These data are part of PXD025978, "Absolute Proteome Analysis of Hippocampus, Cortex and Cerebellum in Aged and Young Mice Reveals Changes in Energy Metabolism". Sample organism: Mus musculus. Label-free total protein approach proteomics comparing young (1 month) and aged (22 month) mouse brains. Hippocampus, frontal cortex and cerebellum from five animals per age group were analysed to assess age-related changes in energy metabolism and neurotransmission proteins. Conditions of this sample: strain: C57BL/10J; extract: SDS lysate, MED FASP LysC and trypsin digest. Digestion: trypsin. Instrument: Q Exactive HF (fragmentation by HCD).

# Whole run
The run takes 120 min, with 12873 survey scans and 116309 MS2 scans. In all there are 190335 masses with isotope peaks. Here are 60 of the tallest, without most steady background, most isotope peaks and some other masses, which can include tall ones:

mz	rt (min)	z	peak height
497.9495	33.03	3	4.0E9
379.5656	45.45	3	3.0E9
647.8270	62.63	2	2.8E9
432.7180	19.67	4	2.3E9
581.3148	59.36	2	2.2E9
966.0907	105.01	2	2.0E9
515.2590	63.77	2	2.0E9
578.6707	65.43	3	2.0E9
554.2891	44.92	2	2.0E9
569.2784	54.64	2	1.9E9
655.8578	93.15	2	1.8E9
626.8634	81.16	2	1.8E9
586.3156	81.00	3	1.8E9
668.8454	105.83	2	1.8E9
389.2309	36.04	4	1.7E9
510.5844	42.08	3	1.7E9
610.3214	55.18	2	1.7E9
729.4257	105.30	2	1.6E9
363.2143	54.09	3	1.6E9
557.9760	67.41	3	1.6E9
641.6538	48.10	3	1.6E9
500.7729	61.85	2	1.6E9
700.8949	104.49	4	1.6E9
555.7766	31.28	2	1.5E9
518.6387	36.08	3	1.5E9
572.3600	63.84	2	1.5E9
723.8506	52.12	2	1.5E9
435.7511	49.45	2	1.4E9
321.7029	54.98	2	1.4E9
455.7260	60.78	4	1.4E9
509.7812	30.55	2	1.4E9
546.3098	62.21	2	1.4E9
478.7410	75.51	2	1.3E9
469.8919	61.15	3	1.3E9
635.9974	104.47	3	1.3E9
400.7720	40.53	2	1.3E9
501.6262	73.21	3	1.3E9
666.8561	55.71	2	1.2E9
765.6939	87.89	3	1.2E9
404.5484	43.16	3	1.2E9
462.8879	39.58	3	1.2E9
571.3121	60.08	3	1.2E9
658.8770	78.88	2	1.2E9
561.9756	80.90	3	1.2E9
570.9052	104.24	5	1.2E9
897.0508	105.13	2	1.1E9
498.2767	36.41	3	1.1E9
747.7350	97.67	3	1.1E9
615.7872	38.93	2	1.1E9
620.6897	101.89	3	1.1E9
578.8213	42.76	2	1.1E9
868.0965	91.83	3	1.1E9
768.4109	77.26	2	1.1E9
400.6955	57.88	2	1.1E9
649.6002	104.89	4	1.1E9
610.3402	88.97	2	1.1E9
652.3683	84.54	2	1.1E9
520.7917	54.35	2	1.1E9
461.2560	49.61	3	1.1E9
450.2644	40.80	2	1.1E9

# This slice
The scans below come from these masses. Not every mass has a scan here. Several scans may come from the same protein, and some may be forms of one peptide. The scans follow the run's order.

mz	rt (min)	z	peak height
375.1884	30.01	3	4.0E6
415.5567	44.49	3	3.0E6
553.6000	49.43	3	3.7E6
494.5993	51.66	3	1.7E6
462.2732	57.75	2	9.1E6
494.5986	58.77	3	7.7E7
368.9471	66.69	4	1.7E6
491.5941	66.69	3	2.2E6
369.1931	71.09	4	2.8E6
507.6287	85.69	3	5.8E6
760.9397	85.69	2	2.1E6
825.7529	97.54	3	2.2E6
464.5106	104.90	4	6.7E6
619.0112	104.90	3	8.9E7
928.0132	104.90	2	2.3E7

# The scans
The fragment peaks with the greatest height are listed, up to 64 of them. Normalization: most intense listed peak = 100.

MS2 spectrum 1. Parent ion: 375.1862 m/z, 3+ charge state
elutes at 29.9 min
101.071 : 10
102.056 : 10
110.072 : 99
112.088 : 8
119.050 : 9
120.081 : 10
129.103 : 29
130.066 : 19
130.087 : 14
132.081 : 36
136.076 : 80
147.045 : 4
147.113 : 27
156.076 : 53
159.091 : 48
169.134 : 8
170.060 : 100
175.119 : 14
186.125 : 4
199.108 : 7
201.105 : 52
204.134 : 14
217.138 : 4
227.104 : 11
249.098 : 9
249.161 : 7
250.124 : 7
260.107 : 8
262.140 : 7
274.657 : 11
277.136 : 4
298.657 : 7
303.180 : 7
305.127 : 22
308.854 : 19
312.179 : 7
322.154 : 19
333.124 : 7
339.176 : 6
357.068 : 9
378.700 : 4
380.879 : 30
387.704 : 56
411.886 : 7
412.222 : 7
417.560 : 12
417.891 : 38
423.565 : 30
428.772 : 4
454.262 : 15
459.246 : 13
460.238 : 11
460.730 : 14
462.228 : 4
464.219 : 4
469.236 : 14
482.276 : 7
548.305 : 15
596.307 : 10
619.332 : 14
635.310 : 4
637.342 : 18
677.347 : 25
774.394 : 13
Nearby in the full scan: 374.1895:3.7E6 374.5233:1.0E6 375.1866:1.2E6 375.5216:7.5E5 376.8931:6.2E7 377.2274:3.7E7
Peptide: WYPEVRHH (prob. 0.99)
Protein: Ras-related C3 botulinum toxin substrate 1 (Rac1, P63001) (or a close relative)
Assigned peaks: y1 156.076, y4 548.305, y4++ 274.657, y5 677.347, y5++ 339.176, y6 774.394, y6++ 387.704, y7++ 469.236, y6-H2O++ 378.700, a2 322.154, internal PEVRH 619.332, immonium E 102.056, immonium H 110.072, immonium R-NH3 112.088, immonium Y 136.076, immonium W 159.091

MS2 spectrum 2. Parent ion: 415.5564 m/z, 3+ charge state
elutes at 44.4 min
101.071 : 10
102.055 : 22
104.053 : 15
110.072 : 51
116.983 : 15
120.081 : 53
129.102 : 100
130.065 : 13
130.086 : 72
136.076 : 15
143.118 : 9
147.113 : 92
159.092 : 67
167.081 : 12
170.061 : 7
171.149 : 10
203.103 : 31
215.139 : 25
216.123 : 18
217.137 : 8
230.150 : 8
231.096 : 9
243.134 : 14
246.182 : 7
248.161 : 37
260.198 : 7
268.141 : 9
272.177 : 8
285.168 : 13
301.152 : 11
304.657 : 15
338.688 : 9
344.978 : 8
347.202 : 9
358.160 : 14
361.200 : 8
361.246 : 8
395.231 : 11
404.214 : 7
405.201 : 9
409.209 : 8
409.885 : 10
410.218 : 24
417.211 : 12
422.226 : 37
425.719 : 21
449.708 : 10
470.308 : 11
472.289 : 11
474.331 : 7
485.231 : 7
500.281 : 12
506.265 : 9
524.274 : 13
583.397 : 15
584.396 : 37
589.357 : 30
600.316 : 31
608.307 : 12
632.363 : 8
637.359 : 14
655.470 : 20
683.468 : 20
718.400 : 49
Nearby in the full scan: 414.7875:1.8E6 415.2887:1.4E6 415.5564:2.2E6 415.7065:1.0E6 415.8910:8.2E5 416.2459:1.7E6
Peptide: QRHWLEFTK (prob. 0.99)
Protein: FERM domain-containing protein 5 (Frmd5, Q6P5H6)
Assigned peaks: y1 147.113, y2 248.161, y3 395.231, y4 524.274, y5 637.359, b2 285.168, b3 422.226, b4 608.307, b4++ 304.657, b5++ 361.200, b6++ 425.719, y1-H2O 129.102, y1-NH3 130.086, y2-H2O 230.150, y4-H2O 506.265, b2-NH3 268.141, b3-H2O 404.214, b3-NH3 405.201, b3-NH3++ 203.103, b6-NH3++ 417.211, a1 101.071, parent-NH3+++ 409.885, internal LE-CO 215.139, internal LE 243.134, immonium E 102.055, immonium H 110.072, immonium F 120.081, immonium W 159.092

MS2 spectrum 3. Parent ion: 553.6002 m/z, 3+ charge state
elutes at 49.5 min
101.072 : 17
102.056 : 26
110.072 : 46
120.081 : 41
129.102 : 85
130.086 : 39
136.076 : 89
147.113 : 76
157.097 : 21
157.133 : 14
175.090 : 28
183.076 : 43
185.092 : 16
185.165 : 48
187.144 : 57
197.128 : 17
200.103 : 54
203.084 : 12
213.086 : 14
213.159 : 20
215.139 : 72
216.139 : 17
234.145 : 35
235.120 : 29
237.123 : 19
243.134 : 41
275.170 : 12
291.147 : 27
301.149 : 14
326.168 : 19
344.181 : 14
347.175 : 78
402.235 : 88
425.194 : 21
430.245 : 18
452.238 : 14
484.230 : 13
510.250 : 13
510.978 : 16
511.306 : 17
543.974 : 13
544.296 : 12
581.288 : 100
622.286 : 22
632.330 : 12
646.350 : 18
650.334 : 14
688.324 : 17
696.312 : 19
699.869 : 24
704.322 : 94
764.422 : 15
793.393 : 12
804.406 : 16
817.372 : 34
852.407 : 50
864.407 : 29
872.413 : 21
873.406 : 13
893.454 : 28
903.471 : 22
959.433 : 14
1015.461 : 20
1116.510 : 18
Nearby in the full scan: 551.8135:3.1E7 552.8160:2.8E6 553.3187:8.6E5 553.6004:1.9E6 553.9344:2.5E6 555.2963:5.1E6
Peptide: AQTLETYGVDPHPCK (prob. 0.99)
Protein: FERM domain-containing protein 5 (Frmd5, Q6P5H6)
Assigned peaks: y1 147.113, y3 347.175, y4 484.230, y5 581.288, y5++ 291.147, y6 696.312, y8 852.407, y9 1015.461, y10 1116.510, b2 200.103, b3 301.149, b8 864.407, y1-H2O 129.102, y1-NH3 130.086, b2-NH3 183.076, internal TLE-H2O 326.168, internal TLE 344.181, immonium Q 101.072, immonium E 102.056, immonium H 110.072, immonium Y 136.076

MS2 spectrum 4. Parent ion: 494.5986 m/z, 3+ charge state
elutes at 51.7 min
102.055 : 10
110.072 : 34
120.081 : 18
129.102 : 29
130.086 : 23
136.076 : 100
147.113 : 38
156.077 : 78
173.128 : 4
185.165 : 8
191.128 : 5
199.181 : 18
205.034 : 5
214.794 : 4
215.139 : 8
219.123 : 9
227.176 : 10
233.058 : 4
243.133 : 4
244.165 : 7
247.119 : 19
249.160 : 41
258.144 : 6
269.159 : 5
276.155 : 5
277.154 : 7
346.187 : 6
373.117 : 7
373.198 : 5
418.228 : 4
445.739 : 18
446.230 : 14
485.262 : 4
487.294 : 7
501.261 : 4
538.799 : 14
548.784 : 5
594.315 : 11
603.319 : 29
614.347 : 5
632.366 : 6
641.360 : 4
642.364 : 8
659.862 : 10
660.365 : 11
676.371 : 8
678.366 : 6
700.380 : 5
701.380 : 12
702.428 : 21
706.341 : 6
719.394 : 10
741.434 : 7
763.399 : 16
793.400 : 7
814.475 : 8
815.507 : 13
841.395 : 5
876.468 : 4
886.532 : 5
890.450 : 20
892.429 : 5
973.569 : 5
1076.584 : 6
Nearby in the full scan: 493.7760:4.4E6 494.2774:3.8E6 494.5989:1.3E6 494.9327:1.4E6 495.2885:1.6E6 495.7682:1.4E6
Peptide: YLECSALTQRGLK (prob. 0.99)
Protein: Ras-related C3 botulinum toxin substrate 1 (Rac1, P63001) (or a close relative)
Assigned peaks: y1 147.113, y6 702.428, y7 815.507, y8 886.532, y9 973.569, y9++ 487.294, y10 1076.584, y10++ 538.799, y11++ 603.319, y12++ 659.862, b2 277.154, y1-H2O 129.102, y1-NH3 130.086, y11-H2O++ 594.315, a2 249.160, immonium E 102.055, immonium Y 136.076, y12++ M+1 660.365

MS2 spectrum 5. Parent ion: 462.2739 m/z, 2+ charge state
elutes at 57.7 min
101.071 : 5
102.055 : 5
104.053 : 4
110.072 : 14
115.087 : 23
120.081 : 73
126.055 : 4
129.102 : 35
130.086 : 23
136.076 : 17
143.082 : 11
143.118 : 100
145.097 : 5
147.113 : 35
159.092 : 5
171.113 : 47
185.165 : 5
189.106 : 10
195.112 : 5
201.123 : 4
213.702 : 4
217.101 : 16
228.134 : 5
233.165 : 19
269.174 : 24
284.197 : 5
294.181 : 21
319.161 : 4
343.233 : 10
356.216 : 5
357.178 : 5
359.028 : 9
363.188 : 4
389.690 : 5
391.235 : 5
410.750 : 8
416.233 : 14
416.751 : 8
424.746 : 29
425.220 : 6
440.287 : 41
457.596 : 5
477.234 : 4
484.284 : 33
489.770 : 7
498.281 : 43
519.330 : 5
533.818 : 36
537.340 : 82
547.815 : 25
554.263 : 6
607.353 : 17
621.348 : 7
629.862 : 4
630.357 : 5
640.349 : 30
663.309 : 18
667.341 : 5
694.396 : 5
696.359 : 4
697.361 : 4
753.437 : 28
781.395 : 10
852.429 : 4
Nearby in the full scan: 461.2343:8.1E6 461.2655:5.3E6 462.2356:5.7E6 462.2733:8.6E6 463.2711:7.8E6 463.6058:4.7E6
Peptide: AVLCPPPVK (prob. 0.99)
Protein: Ras-related C3 botulinum toxin substrate 1 (Rac1, P63001) (or a close relative)
Assigned peaks: y1 147.113, y3 343.233, y4 440.287, y5 537.340, y5++ 269.174, y6 640.349, y7 753.437, b2 171.113, b3 284.197, y1-H2O 129.102, y1-NH3 130.086, a2 143.118, internal PPV 294.181, internal PPPV 391.235

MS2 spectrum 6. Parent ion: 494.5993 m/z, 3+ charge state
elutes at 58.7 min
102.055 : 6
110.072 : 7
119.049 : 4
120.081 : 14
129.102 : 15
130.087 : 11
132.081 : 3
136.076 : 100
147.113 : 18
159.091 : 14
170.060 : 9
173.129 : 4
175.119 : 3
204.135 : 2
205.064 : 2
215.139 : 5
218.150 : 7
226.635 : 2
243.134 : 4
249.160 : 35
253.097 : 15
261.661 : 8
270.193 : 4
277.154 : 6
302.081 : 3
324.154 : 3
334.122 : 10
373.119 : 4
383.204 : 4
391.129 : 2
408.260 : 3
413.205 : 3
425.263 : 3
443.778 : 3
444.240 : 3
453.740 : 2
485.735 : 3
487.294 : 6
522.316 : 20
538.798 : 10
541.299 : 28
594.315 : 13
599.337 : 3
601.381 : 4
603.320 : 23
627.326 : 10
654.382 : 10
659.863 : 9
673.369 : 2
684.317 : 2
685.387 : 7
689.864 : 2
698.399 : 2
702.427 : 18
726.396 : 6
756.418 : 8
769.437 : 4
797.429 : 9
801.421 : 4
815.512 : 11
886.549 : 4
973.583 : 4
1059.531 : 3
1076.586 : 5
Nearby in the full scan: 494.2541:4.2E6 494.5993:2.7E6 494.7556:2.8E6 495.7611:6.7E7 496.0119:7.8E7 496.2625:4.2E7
Same precursor as scan 4, but 7 min later. Shared peaks include scan 4's y7, y8, y9, y9++, y10, y10++, y11++ and y12++.
Peptide: YLECSALTQRGLK (prob. 0.99)
Protein: Ras-related C3 botulinum toxin substrate 1 (Rac1, P63001) (or a close relative)
Assigned peaks: y1 147.113, y5 601.381, y6 702.427, y7 815.512, y7++ 408.260, y8 886.549, y8++ 443.778, y9 973.583, y9++ 487.294, y10 1076.586, y10++ 538.798, y11++ 603.320, y12++ 659.863, b2 277.154, y1-H2O 129.102, y1-NH3 130.087, y11-H2O++ 594.315, a2 249.160, internal LT 215.139, internal LE 243.134, internal ECSA 391.129, immonium E 102.055, immonium Y 136.076

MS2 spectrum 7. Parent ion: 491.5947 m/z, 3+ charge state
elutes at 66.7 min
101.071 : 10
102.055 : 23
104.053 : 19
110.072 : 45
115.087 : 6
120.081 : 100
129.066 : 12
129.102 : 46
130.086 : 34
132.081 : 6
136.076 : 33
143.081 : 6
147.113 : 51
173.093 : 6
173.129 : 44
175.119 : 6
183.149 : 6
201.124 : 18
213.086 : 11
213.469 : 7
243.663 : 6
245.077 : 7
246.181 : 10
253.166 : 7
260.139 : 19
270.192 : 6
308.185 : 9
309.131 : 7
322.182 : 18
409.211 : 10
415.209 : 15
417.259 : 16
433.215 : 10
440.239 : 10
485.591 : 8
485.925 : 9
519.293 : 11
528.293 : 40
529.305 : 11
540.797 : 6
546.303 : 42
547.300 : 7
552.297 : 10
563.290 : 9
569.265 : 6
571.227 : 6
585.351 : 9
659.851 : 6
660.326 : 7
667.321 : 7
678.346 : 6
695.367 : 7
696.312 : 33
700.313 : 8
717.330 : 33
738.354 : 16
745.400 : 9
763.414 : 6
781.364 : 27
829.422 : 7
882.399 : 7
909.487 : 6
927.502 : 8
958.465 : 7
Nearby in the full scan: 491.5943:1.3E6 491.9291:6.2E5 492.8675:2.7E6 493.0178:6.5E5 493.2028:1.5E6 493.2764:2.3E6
Peptide: EFRLPIGNHFDK (prob. 0.99)
Protein: NADH dehydrogenase [ubiquinone] 1 alpha subcomplex assembly factor 4 (Ndufaf4, Q9D1H6)
Assigned peaks: y1 147.113, y3 409.211, y6 717.330, b3 433.215, b4 546.303, b5++ 322.182, b8 927.502, y1-H2O 129.102, y1-NH3 130.086, y6-NH3 700.313, b3-H2O 415.209, b4-H2O 528.293, b8-H2O 909.487, a1 102.055, parent-H2O+++ 485.591, internal RL 270.192, internal GNH 309.131, internal FRL 417.259, immonium H 110.072, immonium F 120.081, parent-H2O+++ M+1 485.925

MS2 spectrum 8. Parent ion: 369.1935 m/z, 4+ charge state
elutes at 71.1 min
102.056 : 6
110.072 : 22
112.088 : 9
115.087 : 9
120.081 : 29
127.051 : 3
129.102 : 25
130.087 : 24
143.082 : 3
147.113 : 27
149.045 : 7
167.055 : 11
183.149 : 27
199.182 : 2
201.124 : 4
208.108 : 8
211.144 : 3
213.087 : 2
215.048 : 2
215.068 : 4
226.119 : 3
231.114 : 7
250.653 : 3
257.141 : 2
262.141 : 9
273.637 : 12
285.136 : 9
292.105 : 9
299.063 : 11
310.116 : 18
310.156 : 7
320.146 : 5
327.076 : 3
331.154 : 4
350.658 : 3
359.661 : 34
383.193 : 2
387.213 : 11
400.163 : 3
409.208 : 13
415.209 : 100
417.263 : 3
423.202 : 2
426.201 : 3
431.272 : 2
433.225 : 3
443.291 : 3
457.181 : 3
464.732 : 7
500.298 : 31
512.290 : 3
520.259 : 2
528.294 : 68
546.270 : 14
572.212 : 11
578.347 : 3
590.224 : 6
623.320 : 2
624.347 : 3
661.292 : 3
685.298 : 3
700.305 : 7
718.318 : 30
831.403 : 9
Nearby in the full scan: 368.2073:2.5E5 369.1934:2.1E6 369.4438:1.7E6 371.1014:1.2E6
Compared with scan 7, this peptide measures about 0.98 Da heavier. Shared peaks include scan 7's b3, y1 and y3. Shifted by that mass: that scan's y6 to 718.318.
Peptide: EFRLPIGN[+0.9840]HFDK (prob. 0.99)
Protein: NADH dehydrogenase [ubiquinone] 1 alpha subcomplex assembly factor 4 (Ndufaf4, Q9D1H6)
Assigned peaks: y1 147.113, y2 262.141, y3 409.208, y4 546.270, y4++ 273.637, y5 661.292, y5++ 331.154, y6 718.318, y6++ 359.661, y7 831.403, y8++ 464.732, y8+++ 310.156, b3 433.225, y1-H2O 129.102, y1-NH3 130.087, y6-H2O 700.305, y6-H2O++ 350.658, b3-H2O 415.209, b3-H2O++ 208.108, b4-H2O 528.294, a1 102.056, internal LP-CO 183.149, internal LP 211.144, internal HF-CO 257.141, internal HF 285.136, internal GN[+0.9840]H 310.116, internal PIGN[+0.9840] 383.193, internal N[+0.9840]HF 400.163, internal FRL 417.263, internal IGN[+0.9840]H 423.202, internal GN[+0.9840]HF 457.181, immonium H 110.072, immonium R-NH3 112.088, immonium F 120.081

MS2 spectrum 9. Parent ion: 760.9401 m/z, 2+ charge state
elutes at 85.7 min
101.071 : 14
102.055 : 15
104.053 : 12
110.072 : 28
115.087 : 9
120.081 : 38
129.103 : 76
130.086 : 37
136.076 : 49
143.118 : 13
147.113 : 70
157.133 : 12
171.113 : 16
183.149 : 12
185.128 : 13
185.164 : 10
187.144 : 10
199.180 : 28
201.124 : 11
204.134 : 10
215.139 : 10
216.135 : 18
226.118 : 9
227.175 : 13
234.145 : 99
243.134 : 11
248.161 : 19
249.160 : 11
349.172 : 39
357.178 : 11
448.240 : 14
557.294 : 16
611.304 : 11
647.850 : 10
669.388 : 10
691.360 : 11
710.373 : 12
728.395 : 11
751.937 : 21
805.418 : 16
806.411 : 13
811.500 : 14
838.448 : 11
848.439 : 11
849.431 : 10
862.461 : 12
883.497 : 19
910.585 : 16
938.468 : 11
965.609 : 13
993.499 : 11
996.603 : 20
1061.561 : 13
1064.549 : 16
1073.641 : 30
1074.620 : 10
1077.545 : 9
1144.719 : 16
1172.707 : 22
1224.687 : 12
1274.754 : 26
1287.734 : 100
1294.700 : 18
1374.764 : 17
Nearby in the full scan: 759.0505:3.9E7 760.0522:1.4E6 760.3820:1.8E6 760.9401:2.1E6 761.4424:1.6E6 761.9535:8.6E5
Peptide: LLSLLRDVYVDSK (prob. 0.95)
Protein: NADH dehydrogenase [ubiquinone] 1 alpha subcomplex assembly factor 4 (Ndufaf4, Q9D1H6)
Assigned peaks: y1 147.113, y2 234.145, y3 349.172, y4 448.240, y5 611.304, y6 710.373, y11 1294.700, y11++ 647.850, b2 227.175, b7 811.500, b9 1073.641, b10 1172.707, b11 1287.734, b12 1374.764, y1-H2O 129.103, y1-NH3 130.086, y2-H2O 216.135, a2 199.180, parent-H2O++ 751.937, internal LS 201.124, immonium Y 136.076
Probably co-isolated: ALLEVLGRLPPDTK/2 at m/z 761.45, with b2 185.128, y2 248.161, y5 557.294, y8 883.497, b9 965.609, b12 1274.754

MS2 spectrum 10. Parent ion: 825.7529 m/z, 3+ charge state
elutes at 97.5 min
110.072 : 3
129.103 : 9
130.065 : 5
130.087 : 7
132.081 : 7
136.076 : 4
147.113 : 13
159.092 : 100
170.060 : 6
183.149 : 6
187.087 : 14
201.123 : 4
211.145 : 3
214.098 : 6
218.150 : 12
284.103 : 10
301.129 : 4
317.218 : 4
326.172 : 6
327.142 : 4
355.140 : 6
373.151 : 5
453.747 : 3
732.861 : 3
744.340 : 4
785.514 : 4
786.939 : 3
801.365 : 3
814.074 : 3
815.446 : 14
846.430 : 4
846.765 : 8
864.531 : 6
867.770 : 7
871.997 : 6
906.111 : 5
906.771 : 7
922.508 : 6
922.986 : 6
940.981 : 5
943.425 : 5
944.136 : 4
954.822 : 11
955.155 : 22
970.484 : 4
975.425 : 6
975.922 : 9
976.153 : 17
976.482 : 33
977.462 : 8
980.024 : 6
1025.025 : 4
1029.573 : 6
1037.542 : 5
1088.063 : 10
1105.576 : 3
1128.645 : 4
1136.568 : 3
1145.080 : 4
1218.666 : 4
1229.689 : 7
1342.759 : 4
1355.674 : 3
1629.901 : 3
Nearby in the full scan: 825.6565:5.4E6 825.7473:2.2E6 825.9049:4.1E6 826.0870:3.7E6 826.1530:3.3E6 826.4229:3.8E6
Peptide: no peptide assigned

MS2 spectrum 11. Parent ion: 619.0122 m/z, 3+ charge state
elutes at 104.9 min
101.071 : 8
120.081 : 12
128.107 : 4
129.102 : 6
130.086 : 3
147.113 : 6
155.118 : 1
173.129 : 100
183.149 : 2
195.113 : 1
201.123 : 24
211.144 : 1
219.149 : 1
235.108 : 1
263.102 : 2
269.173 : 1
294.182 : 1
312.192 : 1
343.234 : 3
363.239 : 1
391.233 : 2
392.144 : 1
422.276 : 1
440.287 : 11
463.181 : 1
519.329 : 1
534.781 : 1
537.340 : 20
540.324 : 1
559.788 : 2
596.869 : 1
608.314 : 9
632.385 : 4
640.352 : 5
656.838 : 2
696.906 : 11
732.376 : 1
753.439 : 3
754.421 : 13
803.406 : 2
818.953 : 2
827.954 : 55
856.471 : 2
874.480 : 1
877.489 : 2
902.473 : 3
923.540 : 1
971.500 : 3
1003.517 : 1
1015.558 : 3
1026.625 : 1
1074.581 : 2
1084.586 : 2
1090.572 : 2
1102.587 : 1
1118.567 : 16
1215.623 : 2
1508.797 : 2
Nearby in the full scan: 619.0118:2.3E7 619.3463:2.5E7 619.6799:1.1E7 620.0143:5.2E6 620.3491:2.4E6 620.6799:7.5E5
Compared with scan 5, the neutral mass is about 931.48 Da heavier. Shared peaks include that scan's y1, y3, y4, y5, y5++, y6 and y7. Moved by the same mass: scan 5's b2 to 1102.587 (b10 here).
Peptide: TVFDEAIRAVLCPPPVK (prob. 0.99)
Protein: Ras-related C3 botulinum toxin substrate 1 (Rac1, P63001) (or a close relative)
Assigned peaks: y1 147.113, y3 343.234, y4 440.287, y5 537.340, y5++ 269.173, y6 640.352, y7 753.439, y9 923.540, y10++ 540.324, y11++ 596.869, y12++ 632.385, y13++ 696.906, y14++ 754.421, y15++ 827.954, y16++ 877.489, b2 201.123, b9 1003.517, b10 1102.587, y1-H2O 129.102, y1-NH3 130.086, y4-H2O 422.276, y15-H2O++ 818.953, b10-H2O 1084.586, a2 173.129, internal PP 195.113, internal FD-CO 235.108, internal FD 263.102, internal PPV 294.182, internal PPPV 391.233, internal FDE 392.144, internal FDEA 463.181, immonium F 120.081

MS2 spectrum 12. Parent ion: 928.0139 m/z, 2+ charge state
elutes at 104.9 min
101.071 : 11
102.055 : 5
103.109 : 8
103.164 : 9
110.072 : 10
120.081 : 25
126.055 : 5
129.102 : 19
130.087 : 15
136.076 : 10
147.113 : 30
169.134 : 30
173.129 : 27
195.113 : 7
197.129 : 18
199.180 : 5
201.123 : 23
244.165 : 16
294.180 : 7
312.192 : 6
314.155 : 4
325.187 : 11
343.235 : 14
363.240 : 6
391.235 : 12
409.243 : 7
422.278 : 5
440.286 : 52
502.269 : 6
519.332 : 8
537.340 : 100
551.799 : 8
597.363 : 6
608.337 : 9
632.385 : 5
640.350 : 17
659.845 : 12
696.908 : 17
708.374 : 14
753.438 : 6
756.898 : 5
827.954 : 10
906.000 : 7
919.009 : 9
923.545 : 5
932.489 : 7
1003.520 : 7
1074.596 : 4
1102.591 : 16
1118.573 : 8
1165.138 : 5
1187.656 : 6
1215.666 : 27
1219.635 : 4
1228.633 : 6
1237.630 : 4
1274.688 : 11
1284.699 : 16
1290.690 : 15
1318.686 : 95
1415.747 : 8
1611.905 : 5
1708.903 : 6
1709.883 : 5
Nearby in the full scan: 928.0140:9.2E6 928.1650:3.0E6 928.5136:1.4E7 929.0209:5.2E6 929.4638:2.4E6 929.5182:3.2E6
Same neutral mass as scan 11, at another charge and at about the same time. Recurring here: that scan's y4, y5, y6, y7, y9, y12++, y13++ and y15++.
Peptide: TVFDEAIRAVLCPPPVK (prob. 0.99)
Protein: Ras-related C3 botulinum toxin substrate 1 (Rac1, P63001) (or a close relative)
Assigned peaks: y1 147.113, y3 343.235, y4 440.286, y5 537.340, y6 640.350, y7 753.438, y9 923.545, y12++ 632.385, y13++ 696.908, y15++ 827.954, b2 201.123, b8 932.489, b9 1003.520, b9++ 502.269, b10 1102.591, b10++ 551.799, b11 1215.666, b11++ 608.337, b12 1318.686, b12++ 659.845, b13 1415.747, b13++ 708.374, b14++ 756.898, b16 1708.903, y1-H2O 129.102, y1-NH3 130.087, y4-H2O 422.278, a2 173.129, a10 1074.596, a12 1290.690, parent-H2O++ 919.009, internal PV-CO 169.134, internal PP 195.113, internal PV 197.129, internal PPV 294.180, internal LCP 314.155, internal PPPV 391.235, immonium E 102.055, immonium F 120.081

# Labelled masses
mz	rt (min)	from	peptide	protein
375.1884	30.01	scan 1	WYPEVRHH	Rac1 (or a close relative)
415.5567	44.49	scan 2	QRHWLEFTK	Frmd5
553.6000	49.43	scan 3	AQTLETYGVDPHPCK	Frmd5
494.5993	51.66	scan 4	YLECSALTQRGLK	Rac1 (or a close relative)
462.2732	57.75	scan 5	AVLCPPPVK	Rac1 (or a close relative)
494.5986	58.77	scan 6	YLECSALTQRGLK	Rac1 (or a close relative)
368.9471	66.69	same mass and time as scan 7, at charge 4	EFRLPIGNHFDK	Ndufaf4
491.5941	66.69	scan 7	EFRLPIGNHFDK	Ndufaf4
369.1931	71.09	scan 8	EFRLPIGN[+0.9840]HFDK	Ndufaf4
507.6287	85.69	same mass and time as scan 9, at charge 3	LLSLLRDVYVDSK	Ndufaf4
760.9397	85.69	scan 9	LLSLLRDVYVDSK	Ndufaf4
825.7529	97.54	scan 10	not assigned	-
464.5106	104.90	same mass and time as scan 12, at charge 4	TVFDEAIRAVLCPPPVK	Rac1 (or a close relative)
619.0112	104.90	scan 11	TVFDEAIRAVLCPPPVK	Rac1 (or a close relative)
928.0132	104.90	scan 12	TVFDEAIRAVLCPPPVK	Rac1 (or a close relative)

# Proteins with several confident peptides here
- Scans 1, 4, 5, 6, 11 and 12: 4 peptides of Ras-related C3 botulinum toxin substrate 1 (Rac1, P63001). These scans cover residues 97-104 and 154-183 of its 192 residues. Each could also come from a close relative.
- Scans 2 and 3: 2 peptides of FERM domain-containing protein 5 (Frmd5, Q6P5H6). These scans cover residues 68-76 and 199-213 of its 517 residues.
- Scans 7, 8 and 9: 2 peptides of NADH dehydrogenase [ubiquinone] 1 alpha subcomplex assembly factor 4 (Ndufaf4, Q9D1H6). These scans cover residues 61-73 and 91-102 of its 173 residues.